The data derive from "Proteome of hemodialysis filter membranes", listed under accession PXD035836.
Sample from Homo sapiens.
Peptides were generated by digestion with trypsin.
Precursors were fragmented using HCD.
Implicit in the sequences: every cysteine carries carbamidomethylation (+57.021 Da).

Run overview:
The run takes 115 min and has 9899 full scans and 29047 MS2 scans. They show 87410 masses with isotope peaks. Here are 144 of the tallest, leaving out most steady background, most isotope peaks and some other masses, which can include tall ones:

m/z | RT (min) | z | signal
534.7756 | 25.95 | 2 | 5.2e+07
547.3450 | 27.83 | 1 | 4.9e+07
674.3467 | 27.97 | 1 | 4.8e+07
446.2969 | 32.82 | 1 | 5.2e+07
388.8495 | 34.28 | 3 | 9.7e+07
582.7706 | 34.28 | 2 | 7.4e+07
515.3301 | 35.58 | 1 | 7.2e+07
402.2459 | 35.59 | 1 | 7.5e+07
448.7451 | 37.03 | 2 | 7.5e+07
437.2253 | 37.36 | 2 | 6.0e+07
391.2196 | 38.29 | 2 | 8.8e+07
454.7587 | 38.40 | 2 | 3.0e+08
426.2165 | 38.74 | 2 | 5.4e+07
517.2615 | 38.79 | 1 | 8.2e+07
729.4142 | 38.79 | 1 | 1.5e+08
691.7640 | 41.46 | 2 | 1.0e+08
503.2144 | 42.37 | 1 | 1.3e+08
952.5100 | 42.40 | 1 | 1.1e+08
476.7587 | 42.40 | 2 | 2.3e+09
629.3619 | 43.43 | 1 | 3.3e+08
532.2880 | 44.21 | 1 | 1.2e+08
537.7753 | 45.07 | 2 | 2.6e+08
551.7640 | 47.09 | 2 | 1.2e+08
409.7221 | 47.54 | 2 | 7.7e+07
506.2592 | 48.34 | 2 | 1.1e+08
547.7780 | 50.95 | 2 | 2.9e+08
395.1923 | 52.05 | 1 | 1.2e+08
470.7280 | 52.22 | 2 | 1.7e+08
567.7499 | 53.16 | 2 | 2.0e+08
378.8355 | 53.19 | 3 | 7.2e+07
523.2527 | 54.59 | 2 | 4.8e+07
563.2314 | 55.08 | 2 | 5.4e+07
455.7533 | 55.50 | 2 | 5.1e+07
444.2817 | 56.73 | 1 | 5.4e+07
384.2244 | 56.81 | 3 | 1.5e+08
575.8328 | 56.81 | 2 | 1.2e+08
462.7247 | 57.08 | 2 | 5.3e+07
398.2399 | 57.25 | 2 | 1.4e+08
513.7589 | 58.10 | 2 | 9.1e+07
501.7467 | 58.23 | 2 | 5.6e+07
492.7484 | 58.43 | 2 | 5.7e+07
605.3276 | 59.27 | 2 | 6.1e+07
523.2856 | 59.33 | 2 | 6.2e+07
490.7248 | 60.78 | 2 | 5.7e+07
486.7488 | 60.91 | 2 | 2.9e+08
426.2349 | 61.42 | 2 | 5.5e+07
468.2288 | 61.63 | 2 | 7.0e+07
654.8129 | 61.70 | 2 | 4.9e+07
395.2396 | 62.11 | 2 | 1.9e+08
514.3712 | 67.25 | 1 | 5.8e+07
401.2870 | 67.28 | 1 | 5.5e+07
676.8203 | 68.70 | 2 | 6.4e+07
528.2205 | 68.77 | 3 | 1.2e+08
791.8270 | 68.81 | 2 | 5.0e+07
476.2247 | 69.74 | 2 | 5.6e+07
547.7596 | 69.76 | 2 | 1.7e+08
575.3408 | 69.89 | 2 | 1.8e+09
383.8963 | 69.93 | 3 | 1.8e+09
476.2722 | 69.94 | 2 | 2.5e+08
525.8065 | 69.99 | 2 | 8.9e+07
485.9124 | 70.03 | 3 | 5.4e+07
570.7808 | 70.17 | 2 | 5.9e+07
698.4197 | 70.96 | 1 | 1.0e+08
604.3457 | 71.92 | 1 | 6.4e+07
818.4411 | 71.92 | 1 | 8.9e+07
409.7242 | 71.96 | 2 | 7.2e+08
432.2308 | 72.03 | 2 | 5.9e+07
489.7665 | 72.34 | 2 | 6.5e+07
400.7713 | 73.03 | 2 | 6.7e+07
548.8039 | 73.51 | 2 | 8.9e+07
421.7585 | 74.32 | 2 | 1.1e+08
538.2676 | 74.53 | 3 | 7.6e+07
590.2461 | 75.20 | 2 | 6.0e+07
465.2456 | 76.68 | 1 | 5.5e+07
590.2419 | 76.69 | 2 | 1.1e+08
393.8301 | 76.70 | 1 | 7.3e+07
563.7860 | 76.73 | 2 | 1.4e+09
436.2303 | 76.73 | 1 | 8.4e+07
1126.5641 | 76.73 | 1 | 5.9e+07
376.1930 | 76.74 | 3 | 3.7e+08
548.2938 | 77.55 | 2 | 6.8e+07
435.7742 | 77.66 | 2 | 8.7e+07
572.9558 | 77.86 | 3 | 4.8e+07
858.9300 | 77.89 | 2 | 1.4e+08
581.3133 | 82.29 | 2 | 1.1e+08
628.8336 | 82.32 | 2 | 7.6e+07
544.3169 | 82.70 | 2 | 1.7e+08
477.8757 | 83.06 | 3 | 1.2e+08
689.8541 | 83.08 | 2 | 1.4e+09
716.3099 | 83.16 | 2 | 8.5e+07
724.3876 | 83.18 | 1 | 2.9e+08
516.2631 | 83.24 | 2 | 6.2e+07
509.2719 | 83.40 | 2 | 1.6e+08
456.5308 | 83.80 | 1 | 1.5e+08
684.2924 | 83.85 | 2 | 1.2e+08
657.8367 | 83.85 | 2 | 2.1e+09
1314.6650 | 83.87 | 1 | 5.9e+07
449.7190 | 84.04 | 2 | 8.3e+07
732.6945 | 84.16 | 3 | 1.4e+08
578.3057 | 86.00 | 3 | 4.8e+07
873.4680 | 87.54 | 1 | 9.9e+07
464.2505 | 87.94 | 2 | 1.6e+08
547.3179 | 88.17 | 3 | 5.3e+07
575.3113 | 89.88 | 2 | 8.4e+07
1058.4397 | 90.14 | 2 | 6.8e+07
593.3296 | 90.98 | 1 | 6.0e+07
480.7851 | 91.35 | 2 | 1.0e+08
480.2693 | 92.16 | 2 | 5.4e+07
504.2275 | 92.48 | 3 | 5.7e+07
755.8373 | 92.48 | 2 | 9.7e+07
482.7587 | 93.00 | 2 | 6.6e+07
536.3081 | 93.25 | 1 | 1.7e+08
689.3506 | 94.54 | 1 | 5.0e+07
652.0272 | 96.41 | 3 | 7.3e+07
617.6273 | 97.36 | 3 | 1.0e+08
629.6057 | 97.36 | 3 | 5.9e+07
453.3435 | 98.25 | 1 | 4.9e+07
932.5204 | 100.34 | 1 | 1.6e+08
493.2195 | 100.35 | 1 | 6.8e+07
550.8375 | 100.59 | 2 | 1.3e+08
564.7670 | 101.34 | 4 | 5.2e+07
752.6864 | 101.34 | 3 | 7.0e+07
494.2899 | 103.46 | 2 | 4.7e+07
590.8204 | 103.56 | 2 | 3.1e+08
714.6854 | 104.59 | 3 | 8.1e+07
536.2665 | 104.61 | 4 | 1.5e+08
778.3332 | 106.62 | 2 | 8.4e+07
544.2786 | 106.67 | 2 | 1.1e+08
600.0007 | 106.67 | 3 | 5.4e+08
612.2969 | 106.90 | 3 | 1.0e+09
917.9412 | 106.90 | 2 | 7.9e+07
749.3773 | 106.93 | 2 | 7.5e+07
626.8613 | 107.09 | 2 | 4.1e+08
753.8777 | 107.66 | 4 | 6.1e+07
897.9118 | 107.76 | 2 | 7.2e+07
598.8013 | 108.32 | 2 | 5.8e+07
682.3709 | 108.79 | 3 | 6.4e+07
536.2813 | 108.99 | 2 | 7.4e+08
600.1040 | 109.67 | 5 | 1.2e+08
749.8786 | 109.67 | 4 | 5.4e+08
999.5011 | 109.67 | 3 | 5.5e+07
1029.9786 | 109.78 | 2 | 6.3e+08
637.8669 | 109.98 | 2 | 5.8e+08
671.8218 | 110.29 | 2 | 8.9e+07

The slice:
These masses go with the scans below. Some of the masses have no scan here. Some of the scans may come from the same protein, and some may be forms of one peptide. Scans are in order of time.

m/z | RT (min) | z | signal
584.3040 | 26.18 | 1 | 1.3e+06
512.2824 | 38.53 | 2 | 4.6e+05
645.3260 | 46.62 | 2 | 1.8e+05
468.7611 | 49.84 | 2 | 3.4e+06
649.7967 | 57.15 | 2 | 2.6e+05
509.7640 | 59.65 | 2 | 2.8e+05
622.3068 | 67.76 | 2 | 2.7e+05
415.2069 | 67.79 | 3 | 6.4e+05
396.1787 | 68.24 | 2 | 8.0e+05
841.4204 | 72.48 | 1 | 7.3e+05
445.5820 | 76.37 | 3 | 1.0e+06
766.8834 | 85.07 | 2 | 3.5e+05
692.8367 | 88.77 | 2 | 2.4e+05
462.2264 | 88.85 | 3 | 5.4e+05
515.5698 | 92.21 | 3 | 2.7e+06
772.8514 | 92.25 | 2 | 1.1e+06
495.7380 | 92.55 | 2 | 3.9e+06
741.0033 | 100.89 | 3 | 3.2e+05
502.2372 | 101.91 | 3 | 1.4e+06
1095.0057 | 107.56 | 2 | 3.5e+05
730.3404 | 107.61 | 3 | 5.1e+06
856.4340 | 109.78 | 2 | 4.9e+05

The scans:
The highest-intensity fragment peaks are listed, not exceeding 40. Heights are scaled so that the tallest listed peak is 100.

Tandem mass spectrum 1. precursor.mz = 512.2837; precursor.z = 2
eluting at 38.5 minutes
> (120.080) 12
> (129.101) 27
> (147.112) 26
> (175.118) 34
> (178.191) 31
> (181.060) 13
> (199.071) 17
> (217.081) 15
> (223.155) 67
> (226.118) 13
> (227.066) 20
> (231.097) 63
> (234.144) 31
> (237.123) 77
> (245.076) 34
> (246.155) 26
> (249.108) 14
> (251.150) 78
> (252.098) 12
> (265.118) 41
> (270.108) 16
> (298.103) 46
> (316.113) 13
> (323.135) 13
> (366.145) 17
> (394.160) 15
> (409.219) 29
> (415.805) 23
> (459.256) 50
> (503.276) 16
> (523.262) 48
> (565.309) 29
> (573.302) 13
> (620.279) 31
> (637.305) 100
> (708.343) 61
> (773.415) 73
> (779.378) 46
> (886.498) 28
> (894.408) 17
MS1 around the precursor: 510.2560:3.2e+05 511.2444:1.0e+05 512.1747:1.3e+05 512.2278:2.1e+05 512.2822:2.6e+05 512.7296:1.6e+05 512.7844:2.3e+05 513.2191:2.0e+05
Ion assignments: 147.112 y1 | 234.144 y2 | 459.256 y4 | 573.302 y5 | 773.415 y7 | 886.498 y8 | 251.150 b2 | 565.309 b5 | 129.101 y1-18 | 223.155 a2 | 503.276 p-18^2+
Putative peptide: HLTVNPQSK
Estimated probability: 99%
Source protein: Inter-alpha-trypsin inhibitor heavy chain H1 (ITIH1, P19827)

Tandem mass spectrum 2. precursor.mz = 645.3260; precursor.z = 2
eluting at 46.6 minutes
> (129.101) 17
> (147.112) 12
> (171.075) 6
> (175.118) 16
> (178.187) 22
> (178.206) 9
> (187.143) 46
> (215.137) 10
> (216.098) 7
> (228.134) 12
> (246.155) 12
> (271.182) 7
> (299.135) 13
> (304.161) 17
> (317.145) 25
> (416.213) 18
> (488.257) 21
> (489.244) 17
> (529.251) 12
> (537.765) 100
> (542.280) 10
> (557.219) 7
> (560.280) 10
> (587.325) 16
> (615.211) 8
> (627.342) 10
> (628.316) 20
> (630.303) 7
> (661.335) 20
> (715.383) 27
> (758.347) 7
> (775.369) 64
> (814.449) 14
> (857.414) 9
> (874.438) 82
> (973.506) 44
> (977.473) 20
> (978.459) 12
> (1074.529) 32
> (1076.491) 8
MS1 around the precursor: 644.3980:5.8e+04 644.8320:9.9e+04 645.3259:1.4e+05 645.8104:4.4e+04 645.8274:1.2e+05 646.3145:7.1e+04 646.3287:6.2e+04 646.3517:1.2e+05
Ion assignments: 175.118 y1 | 246.155 y2 | 489.244 y4 | 560.280 y5 | 661.335 y6 | 775.369 y7 | 874.438 y8 | 973.506 y9 | 317.145 b3 | 416.213 b4 | 758.347 y7-17 | 857.414 y8-17 | 542.280 y10-18^2+ | 171.075 b2-18 | 299.135 b3-18 | 216.098 internal SQ | 228.134 internal QV
Putative peptide: TSQVVNTANEAR
Estimated probability: 99%
Source protein: Inter-alpha-trypsin inhibitor heavy chain H1 (ITIH1, P19827)

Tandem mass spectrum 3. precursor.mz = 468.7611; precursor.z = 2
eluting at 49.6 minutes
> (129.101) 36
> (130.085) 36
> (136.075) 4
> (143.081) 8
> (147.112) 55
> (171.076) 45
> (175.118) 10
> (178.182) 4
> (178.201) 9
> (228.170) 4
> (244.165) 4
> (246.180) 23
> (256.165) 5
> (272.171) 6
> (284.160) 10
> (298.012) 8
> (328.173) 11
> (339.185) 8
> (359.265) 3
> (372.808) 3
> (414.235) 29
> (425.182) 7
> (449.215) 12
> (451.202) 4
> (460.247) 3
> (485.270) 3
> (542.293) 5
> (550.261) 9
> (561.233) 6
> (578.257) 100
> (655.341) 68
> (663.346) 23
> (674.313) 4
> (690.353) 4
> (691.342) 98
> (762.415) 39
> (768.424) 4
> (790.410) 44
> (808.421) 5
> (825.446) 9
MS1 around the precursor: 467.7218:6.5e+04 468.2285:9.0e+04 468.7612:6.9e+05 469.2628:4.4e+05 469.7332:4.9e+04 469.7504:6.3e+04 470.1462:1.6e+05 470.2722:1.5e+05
Ion assignments: 147.112 y1 | 246.180 y2 | 359.265 y3 | 449.215 b3 | 578.257 b4 | 691.342 b5 | 790.410 b6 | 129.101 y1-18 | 130.085 y1-17 | 228.170 y2-18 | 561.233 b4-17 | 674.313 b5-17 | 550.261 a4 | 663.346 a5 | 762.415 a6 | 460.247 p-17^2+ | 136.075 Imm-Y
Putative peptide: RYEEIVK
Estimated probability: 95%
Source protein: Elongation factor 1-alpha 1 (EEF1A1, P68104) (or a close relative)

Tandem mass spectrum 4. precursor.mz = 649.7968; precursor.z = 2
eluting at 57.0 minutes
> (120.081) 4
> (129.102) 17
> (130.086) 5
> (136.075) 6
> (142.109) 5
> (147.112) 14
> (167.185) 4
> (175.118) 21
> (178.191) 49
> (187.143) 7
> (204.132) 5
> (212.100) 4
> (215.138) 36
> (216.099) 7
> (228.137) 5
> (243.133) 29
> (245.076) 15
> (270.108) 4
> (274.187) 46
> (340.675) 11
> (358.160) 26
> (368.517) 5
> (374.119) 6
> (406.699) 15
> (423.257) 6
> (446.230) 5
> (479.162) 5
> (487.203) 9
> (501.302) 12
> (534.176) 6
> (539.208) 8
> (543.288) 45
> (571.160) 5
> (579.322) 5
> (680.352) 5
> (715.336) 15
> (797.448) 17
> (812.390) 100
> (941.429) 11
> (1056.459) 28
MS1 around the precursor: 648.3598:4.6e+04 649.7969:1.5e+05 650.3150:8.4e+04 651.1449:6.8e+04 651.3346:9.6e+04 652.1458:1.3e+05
Ion assignments: 175.118 y1 | 274.187 y2 | 543.288 y5 | 715.336 y7 | 812.390 y8 | 406.699 y8^2+ | 941.429 y9 | 1056.459 y10 | 243.133 b2 | 358.160 b3 | 487.203 b4 | 215.138 a2 | 245.076 internal ED | 270.108 internal PGD | 374.119 internal EDE | 539.208 internal PGDGPD
Putative peptide: IEDEPGDGPDVR
Estimated probability: 99%
Source protein: P antigen family member 2 (PAGE2, Q7Z2X7) (or a close relative)

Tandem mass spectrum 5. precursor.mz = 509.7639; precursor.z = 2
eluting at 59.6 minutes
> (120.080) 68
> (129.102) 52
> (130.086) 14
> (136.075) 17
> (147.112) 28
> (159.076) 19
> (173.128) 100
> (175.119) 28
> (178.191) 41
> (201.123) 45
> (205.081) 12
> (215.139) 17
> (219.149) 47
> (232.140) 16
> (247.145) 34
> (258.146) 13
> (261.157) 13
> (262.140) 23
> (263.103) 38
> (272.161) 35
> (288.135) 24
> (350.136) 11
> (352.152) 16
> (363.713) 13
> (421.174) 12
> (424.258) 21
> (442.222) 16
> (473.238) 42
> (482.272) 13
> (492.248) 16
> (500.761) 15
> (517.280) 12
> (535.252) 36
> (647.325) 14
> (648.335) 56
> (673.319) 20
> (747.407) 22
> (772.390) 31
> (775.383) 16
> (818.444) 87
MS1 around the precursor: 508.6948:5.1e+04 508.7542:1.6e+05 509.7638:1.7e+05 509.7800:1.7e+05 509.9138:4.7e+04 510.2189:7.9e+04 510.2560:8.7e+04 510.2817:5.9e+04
Ion assignments: 147.112 y1 | 261.157 y2 | 473.238 y4 | 673.319 y6 | 772.390 y7 | 247.145 b2 | 129.102 y1-18 | 130.086 y1-17 | 219.149 a2 | 500.761 p-18^2+ | 120.080 Imm-F
Putative peptide: VFVAEPDNK
Estimated probability: 99%
Source protein: Dolichyl-diphosphooligosaccharide--protein glycosyltransferase subunit 2 (RPN2, P04844)

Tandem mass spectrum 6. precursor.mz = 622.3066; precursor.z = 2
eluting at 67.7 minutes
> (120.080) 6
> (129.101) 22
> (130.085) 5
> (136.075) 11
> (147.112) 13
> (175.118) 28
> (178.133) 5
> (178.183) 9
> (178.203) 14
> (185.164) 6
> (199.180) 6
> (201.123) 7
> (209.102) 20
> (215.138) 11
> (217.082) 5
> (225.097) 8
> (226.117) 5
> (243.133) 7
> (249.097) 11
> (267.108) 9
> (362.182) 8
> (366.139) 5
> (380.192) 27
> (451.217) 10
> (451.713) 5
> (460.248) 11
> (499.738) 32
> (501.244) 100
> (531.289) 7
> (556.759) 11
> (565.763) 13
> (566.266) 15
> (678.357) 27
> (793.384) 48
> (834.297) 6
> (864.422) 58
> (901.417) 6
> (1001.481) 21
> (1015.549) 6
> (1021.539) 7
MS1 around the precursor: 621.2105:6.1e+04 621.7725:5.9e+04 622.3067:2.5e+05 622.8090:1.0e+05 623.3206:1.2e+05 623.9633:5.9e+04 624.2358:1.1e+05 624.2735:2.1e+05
Ion assignments: 175.118 y1 | 460.248 y4 | 531.289 y5 | 678.357 y6 | 793.384 y7 | 864.422 y8 | 1001.481 y9 | 501.244 y9^2+ | 565.763 y10^2+ | 243.133 b2 | 380.192 b3 | 556.759 y10-18^2+ | 362.182 b3-18 | 215.138 a2 | 209.102 internal HA | 249.097 internal EH-18 | 267.108 internal EH | 120.080 Imm-F | 566.266 y10^2+ 13C
Putative peptide: IEHADFAGVER
Estimated probability: 99%
Source protein: T-complex protein 1 subunit beta (CCT2, P78371)

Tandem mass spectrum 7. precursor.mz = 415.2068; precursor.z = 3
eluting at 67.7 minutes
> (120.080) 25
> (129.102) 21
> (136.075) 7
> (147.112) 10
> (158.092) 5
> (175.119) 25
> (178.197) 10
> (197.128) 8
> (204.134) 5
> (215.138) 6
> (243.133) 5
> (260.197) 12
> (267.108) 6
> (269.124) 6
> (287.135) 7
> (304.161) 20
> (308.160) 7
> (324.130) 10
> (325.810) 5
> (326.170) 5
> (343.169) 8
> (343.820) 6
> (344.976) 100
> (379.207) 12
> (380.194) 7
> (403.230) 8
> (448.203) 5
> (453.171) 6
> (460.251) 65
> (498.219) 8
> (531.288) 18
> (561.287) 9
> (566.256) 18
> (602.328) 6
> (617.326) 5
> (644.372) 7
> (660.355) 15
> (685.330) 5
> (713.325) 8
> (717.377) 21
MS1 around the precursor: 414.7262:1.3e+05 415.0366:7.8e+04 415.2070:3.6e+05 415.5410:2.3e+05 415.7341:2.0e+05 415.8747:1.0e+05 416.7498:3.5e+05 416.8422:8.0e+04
The same neutral mass as scan 6, in a different charge state and at about the same time. Recurring here: scan 6's b2, b3, y1, y4 and y5.
Ion assignments: 175.119 y1 | 304.161 y2 | 403.230 y3 | 460.251 y4 | 531.288 y5 | 243.133 b2 | 380.194 b3 | 566.256 b5 | 713.325 b6 | 158.092 y1-17 | 287.135 y2-17 | 215.138 a2 | 685.330 a6 | 267.108 internal EH | 324.130 internal HAD | 453.171 internal EHAD | 120.080 Imm-F
Putative peptide: IEHADFAGVER
Estimated probability: 99%
Source protein: T-complex protein 1 subunit beta (CCT2, P78371)

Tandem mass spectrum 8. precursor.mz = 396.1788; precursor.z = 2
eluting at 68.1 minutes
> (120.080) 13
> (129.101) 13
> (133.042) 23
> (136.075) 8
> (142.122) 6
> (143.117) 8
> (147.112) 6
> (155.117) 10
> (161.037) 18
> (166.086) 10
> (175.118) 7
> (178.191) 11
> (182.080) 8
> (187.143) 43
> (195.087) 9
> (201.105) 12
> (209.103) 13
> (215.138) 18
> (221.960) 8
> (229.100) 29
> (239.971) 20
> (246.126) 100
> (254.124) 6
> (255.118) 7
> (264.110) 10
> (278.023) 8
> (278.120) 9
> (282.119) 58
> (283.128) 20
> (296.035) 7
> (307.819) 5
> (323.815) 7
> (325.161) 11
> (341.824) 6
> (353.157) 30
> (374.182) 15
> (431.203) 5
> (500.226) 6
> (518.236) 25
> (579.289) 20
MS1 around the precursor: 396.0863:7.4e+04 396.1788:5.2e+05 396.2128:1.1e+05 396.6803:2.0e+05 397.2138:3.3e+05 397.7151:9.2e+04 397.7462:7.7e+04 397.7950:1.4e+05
Ion assignments: 166.086 y1 | 374.182 y3 | 431.203 y4 | 518.236 y5 | 278.120 b5^2+ | 500.226 y5-18 | 133.042 a1 | 246.126 a2 | 264.110 internal SGH-18 | 282.119 internal SGH | 353.157 internal SGHA | 120.080 Imm-F
Putative peptide: CISGHAF
Estimated probability: 85%
Source protein: Meprin A subunit alpha (MEP1A, Q16819)

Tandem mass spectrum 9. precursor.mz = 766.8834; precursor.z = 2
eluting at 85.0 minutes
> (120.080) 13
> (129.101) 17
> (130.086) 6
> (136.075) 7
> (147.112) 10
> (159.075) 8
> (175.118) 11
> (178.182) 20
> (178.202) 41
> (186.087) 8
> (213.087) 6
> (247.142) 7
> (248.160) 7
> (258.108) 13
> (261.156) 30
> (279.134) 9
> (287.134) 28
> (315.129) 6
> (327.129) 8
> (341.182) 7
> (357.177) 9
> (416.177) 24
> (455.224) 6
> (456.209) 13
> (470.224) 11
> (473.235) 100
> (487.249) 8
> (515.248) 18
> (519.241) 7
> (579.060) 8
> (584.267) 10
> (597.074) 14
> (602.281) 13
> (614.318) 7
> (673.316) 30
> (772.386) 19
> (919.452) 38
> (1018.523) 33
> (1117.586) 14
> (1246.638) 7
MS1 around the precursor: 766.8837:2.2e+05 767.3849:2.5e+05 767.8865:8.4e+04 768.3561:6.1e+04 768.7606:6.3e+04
Compared with scan 5, this peptide measures about 514.24 Da heavier. Recurring here: scan 5's y1, y2, y4, y6 and y7.
Ion assignments: 147.112 y1 | 261.156 y2 | 473.235 y4 | 602.281 y5 | 673.316 y6 | 772.386 y7 | 919.452 y8 | 1018.523 y9 | 1117.586 y10 | 1246.638 y11 | 159.075 b2 | 287.134 b3 | 416.177 b4 | 515.248 b5 | 614.318 b6 | 129.101 y1-18 | 130.086 y1-17 | 455.224 y4-18 | 456.209 y4-17 | 584.267 y5-18 | 487.249 a5 | 186.087 internal GQ | 213.087 internal PD | 247.142 internal VF | 258.108 internal QE | 315.129 internal GQE | 327.129 internal PDN | 357.177 internal QEV | 120.080 Imm-F
Putative peptide: TGQEVVFVAEPDNK
Estimated probability: 99%
Source protein: Dolichyl-diphosphooligosaccharide--protein glycosyltransferase subunit 2 (RPN2, P04844)

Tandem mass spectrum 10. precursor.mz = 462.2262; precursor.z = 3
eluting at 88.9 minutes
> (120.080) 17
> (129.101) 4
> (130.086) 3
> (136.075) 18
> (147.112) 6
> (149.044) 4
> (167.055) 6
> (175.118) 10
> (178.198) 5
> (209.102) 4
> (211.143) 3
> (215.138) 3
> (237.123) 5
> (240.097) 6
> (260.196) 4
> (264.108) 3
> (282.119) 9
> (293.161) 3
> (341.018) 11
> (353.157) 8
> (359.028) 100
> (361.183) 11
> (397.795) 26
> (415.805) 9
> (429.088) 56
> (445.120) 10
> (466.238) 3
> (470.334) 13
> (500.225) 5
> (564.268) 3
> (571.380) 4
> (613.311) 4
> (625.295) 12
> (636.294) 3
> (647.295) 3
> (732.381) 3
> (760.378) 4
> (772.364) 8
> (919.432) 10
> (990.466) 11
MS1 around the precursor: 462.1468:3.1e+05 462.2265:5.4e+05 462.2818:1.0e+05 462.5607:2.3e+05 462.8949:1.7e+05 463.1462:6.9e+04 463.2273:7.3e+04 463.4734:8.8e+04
Ion assignments: 175.118 y1 | 361.183 y3 | 625.295 y5 | 772.364 y6 | 919.432 y7 | 990.466 y8 | 564.268 y9^2+ | 636.294 y11^2+ | 466.238 b5 | 613.311 b6 | 760.378 b7 | 732.381 a7 | 264.108 internal SGH-18 | 282.119 internal SGH | 353.157 internal SGHA | 120.080 Imm-F | 136.075 Imm-Y
Putative peptide: ISGHAFFYTGER
Estimated probability: 99%
Source protein: Meprin A subunit alpha (MEP1A, Q16819)

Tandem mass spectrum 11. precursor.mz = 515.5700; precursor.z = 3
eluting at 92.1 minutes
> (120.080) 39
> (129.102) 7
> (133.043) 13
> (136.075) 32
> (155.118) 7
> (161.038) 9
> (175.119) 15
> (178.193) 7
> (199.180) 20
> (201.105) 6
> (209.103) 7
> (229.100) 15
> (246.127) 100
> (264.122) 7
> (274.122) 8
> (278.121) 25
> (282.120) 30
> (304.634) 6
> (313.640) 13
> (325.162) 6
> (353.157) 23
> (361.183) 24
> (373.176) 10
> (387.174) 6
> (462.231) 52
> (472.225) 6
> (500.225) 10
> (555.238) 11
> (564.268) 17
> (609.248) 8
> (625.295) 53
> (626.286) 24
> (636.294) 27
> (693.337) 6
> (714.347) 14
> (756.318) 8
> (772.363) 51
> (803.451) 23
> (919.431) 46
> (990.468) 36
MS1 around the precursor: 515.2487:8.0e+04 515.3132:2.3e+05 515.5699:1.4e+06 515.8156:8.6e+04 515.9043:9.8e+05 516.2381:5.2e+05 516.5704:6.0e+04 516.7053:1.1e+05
Compared with scan 10, this peptide measures about 160.03 Da heavier. The peaks in common include scan 10's y1, y3, y5, y6, y7, y8, y9^2+ and y11^2+.
Ion assignments: 175.119 y1 | 361.183 y3 | 462.231 y4 | 625.295 y5 | 772.363 y6 | 919.431 y7 | 990.468 y8 | 564.268 y9^2+ | 636.294 y11^2+ | 274.122 b2 | 555.238 b5 | 278.121 b5^2+ | 313.640 b6^2+ | 387.174 b7^2+ | 304.634 b6-18^2+ | 133.043 a1 | 246.127 a2 | 209.103 internal HA | 282.120 internal SGH | 353.157 internal SGHA | 120.080 Imm-F | 136.075 Imm-Y
Putative peptide: CISGHAFFYTGER
Estimated probability: 99%
Source protein: Meprin A subunit alpha (MEP1A, Q16819)

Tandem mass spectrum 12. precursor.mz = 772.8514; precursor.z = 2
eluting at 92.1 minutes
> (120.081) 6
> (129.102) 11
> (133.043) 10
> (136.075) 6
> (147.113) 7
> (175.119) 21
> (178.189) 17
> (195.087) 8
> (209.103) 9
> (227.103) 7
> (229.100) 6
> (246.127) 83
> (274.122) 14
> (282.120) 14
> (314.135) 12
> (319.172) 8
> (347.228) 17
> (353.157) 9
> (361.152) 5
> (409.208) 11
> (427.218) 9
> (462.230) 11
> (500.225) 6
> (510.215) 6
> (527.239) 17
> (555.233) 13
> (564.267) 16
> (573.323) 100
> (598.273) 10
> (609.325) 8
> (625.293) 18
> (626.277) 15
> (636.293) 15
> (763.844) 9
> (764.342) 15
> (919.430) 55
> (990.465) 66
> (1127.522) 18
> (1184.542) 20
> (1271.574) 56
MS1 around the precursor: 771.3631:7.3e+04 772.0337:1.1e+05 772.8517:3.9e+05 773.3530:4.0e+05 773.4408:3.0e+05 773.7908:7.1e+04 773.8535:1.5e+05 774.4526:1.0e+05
The same neutral mass as scan 11, in a different charge state and at about the same time. The peaks in common include that scan's b5, y1, y4, y5, y7, y8, y9^2+ and y11^2+.
Ion assignments: 175.119 y1 | 462.230 y4 | 625.293 y5 | 919.430 y7 | 990.465 y8 | 1127.522 y9 | 564.267 y9^2+ | 1271.574 y11 | 636.293 y11^2+ | 274.122 b2 | 361.152 b3 | 555.233 b5 | 626.277 b6 | 133.043 a1 | 246.127 a2 | 527.239 a5 | 598.273 a6 | 763.844 p-18^2+ | 764.342 p-17^2+ | 195.087 internal GH | 209.103 internal HA | 282.120 internal SGH | 353.157 internal SGHA | 120.081 Imm-F | 136.075 Imm-Y
Putative peptide: CISGHAFFYTGER
Estimated probability: 99%
Source protein: Meprin A subunit alpha (MEP1A, Q16819)

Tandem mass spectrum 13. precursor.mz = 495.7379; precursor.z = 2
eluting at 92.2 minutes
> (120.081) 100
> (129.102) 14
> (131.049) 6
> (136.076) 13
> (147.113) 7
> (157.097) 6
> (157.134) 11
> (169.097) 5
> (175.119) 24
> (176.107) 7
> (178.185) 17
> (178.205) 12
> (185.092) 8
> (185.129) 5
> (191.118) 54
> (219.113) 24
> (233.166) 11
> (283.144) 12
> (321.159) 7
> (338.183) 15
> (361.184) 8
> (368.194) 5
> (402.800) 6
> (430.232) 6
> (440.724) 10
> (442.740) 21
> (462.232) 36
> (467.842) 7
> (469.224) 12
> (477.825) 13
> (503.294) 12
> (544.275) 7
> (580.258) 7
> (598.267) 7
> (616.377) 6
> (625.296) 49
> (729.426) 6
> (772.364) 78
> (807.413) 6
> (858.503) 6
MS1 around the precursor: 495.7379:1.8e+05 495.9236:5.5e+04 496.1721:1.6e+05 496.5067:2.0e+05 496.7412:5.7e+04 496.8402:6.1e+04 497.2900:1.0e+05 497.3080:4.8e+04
Against scan 10, this peptide measures about 394.20 Da lighter. Shared peaks include that scan's y1, y3, y5 and y6. Moved by the same mass: that scan's b6 to 219.113 (b2 here).
Ion assignments: 175.119 y1 | 361.184 y3 | 462.232 y4 | 625.296 y5 | 772.364 y6 | 219.113 b2 | 191.118 a2 | 338.183 a3 | 120.081 Imm-F | 136.076 Imm-Y
Putative peptide: AFFYTGER
Estimated probability: 99%
Source protein: Meprin A subunit alpha (MEP1A, Q16819)

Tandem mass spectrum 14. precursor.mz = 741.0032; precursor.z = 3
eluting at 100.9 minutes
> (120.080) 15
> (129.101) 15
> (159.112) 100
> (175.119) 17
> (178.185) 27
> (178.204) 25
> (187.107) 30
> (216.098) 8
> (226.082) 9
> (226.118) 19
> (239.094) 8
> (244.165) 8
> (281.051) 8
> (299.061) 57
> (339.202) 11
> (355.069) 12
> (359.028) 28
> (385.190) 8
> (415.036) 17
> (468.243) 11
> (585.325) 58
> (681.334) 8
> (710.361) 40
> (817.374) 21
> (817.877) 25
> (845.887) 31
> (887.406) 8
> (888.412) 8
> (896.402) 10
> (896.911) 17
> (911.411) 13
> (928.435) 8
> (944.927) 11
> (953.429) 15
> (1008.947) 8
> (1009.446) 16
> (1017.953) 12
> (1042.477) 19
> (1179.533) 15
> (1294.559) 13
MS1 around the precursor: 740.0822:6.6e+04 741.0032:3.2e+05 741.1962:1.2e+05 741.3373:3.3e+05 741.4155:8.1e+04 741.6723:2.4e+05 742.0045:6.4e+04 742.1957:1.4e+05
Ion assignments: 175.119 y1 | 710.361 y5 | 928.435 y6 | 1294.559 y9 | 817.374 y12^2+ | 845.887 y13^2+ | 896.402 y14^2+ | 953.429 y15^2+ | 1017.953 y16^2+ | 187.107 b2 | 1042.477 b10 | 1179.533 b11 | 911.411 y6-17 | 887.406 y14-18^2+ | 944.927 y15-17^2+ | 1008.947 y16-18^2+ | 1009.446 y16-17^2+ | 159.112 a2 | 216.098 internal NT | 226.118 internal PQ | 120.080 Imm-F | 817.877 y12^2+ 13C | 896.911 y14^2+ 13C
Putative peptide: SVENTGPLEDHNW(diox)PQYFR
Estimated probability: 90%
Source protein: Meprin A subunit alpha (MEP1A, Q16819)

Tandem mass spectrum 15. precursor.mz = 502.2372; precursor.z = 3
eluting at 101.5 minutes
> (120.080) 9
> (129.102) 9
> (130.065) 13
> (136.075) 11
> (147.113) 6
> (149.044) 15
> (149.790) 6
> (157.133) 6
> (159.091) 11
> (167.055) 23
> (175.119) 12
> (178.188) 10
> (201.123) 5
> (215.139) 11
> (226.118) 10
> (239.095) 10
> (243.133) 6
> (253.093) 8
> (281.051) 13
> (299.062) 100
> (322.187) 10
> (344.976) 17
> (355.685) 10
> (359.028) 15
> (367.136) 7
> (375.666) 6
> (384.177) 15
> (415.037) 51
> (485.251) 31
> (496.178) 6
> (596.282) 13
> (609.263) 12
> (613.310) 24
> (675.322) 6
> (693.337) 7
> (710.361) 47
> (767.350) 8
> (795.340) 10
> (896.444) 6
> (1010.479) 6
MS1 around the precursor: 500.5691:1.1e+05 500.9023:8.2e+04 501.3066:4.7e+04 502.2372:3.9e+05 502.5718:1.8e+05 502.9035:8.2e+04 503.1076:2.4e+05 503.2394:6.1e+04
Ion assignments: 175.119 y1 | 322.187 y2 | 485.251 y3 | 613.310 y4 | 710.361 y5 | 355.685 y5^2+ | 896.444 y6 | 1010.479 y7 | 243.133 b2 | 609.263 b5 | 795.340 b6 | 596.282 y4-17 | 693.337 y5-17 | 215.139 a2 | 767.350 a6 | 367.136 internal DHN | 496.178 internal EDHN | 120.080 Imm-F | 136.075 Imm-Y | 159.091 Imm-W
Putative peptide: LEDHNWPQYFR
Estimated probability: 99%
Source protein: Meprin A subunit alpha (MEP1A, Q16819)

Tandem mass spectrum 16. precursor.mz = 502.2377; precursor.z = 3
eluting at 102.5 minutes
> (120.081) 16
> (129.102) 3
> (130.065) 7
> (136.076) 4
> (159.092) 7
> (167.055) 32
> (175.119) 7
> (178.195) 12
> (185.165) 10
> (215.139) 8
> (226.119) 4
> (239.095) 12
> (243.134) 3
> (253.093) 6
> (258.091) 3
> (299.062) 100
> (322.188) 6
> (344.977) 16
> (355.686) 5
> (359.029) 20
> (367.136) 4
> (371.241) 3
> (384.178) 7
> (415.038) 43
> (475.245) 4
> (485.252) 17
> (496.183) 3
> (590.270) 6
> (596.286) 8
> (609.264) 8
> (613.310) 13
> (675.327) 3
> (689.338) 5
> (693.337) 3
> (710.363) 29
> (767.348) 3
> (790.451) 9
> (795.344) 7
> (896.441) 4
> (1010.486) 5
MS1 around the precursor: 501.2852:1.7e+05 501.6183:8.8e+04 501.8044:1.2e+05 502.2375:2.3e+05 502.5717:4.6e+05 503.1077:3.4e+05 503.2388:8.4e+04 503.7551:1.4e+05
The same precursor as scan 15. The peaks in common include that scan's y1, y2, y3, y4, y5, y5^2+, y6 and y7.
Ion assignments: 175.119 y1 | 322.188 y2 | 485.252 y3 | 613.310 y4 | 710.363 y5 | 355.686 y5^2+ | 896.441 y6 | 1010.486 y7 | 243.134 b2 | 609.264 b5 | 795.344 b6 | 596.286 y4-17 | 693.337 y5-17 | 215.139 a2 | 767.348 a6 | 367.136 internal DHN | 496.183 internal EDHN | 120.081 Imm-F | 136.076 Imm-Y | 159.092 Imm-W
Putative peptide: LEDHNWPQYFR
Estimated probability: 99%
Source protein: Meprin A subunit alpha (MEP1A, Q16819)

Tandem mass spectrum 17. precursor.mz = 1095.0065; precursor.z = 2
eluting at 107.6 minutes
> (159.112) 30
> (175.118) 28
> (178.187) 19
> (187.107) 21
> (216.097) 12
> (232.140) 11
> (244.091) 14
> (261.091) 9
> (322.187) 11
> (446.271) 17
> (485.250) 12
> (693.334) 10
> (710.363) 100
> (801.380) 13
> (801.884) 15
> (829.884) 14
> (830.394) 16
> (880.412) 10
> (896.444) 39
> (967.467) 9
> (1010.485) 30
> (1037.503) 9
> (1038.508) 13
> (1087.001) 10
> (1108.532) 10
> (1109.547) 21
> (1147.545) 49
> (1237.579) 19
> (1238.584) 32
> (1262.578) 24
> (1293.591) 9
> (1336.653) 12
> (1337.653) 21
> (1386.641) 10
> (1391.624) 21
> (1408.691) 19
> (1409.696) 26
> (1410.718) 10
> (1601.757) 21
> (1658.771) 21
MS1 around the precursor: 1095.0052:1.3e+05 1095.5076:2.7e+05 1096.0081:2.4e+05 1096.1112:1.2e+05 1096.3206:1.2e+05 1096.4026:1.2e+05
Against scan 14, the neutral mass is about 31.99 Da lighter. Recurring here: that scan's b2, y1 and y5. Shifted by that mass, divided by the ion's charge: scan 14's y6 to 896.444, y9 to 1262.578, y12^2+ to 801.380, y13^2+ to 829.884, y14^2+ to 880.412.
Ion assignments: 175.118 y1 | 322.187 y2 | 485.250 y3 | 710.363 y5 | 896.444 y6 | 1010.485 y7 | 1147.545 y8 | 1262.578 y9 | 1391.624 y10 | 1601.757 y12 | 801.380 y12^2+ | 1658.771 y13 | 829.884 y13^2+ | 880.412 y14^2+ | 187.107 b2 | 693.334 y5-17 | 159.112 a2 | 216.097 internal NT | 244.091 internal EN | 801.884 y12^2+ 13C
Putative peptide: SVENTGPLEDHNWPQYFR
Estimated probability: 99%
Source protein: Meprin A subunit alpha (MEP1A, Q16819)

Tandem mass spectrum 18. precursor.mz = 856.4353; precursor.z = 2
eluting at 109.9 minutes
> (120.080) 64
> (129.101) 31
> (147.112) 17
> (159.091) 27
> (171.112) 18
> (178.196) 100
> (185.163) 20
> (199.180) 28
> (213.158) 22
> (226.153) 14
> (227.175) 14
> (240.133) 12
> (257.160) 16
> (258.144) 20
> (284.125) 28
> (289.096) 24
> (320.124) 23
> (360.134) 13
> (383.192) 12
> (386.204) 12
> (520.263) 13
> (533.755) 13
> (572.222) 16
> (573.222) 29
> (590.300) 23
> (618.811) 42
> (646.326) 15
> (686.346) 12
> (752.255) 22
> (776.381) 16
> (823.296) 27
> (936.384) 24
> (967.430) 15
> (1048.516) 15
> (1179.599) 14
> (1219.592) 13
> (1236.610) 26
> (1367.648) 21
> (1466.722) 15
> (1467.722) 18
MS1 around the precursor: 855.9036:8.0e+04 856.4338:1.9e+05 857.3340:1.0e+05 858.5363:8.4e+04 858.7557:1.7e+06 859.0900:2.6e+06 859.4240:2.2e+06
Ion assignments: 289.096 b2 | 360.134 b3 | 967.430 b9 | 533.755 b10^2+ | 1179.599 b11 | 590.300 b11^2+ | 1236.610 b12 | 618.811 b12^2+ | 1367.648 b13 | 1466.722 b14 | 1048.516 b10-18 | 1219.592 b12-17 | 1467.722 b14 13C
Putative peptide: CQAVQVHGSVLGMVIGG
Estimated probability: 99%
Source protein: Meprin A subunit alpha (MEP1A, Q16819)

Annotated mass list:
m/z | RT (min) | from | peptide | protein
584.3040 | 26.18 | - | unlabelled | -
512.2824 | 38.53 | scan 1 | HLTVNPQSK | ITIH1
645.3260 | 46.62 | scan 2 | TSQVVNTANEAR | ITIH1
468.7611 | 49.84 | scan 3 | RYEEIVK | EEF1A1 (or a close relative)
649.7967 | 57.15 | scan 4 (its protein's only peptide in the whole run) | IEDEPGDGPDVR | PAGE2 (or a close relative) (rests on one peptide)
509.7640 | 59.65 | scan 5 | VFVAEPDNK | RPN2
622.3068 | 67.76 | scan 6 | IEHADFAGVER | CCT2
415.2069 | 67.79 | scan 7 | IEHADFAGVER | CCT2
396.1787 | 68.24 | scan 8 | CISGHAF | MEP1A
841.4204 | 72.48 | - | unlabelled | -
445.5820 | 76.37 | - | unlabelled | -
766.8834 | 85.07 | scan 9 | TGQEVVFVAEPDNK | RPN2
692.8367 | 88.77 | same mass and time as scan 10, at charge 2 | ISGHAFFYTGER | MEP1A
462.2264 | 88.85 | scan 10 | ISGHAFFYTGER | MEP1A
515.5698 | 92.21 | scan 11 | CISGHAFFYTGER | MEP1A
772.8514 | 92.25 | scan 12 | CISGHAFFYTGER | MEP1A
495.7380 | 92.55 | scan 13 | AFFYTGER | MEP1A
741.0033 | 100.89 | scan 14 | SVENTGPLEDHNW(diox)PQYFR | MEP1A
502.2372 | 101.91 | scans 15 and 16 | LEDHNWPQYFR | MEP1A
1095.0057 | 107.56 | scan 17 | SVENTGPLEDHNWPQYFR | MEP1A
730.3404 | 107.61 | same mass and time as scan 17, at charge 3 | SVENTGPLEDHNWPQYFR | MEP1A
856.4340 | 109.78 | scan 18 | CQAVQVHGSVLGMVIGG | MEP1A

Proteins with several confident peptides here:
- Scans 1 and 2: 2 peptides of Inter-alpha-trypsin inhibitor heavy chain H1 (ITIH1, P19827). These scans cover residues 72-83 and 149-157 of its 911 residues.
- Scans 5 and 9: 2 peptides of Dolichyl-diphosphooligosaccharide--protein glycosyltransferase subunit 2 (RPN2, P04844). These scans cover residues 443-456 of its 631 residues.
- Scans 8, 10, 11, 12, 13, 14, 15, 16, 17 and 18: 7 peptides of Meprin A subunit alpha (MEP1A, Q16819). These scans cover residues 654-671 and 696-725 of its 746 residues.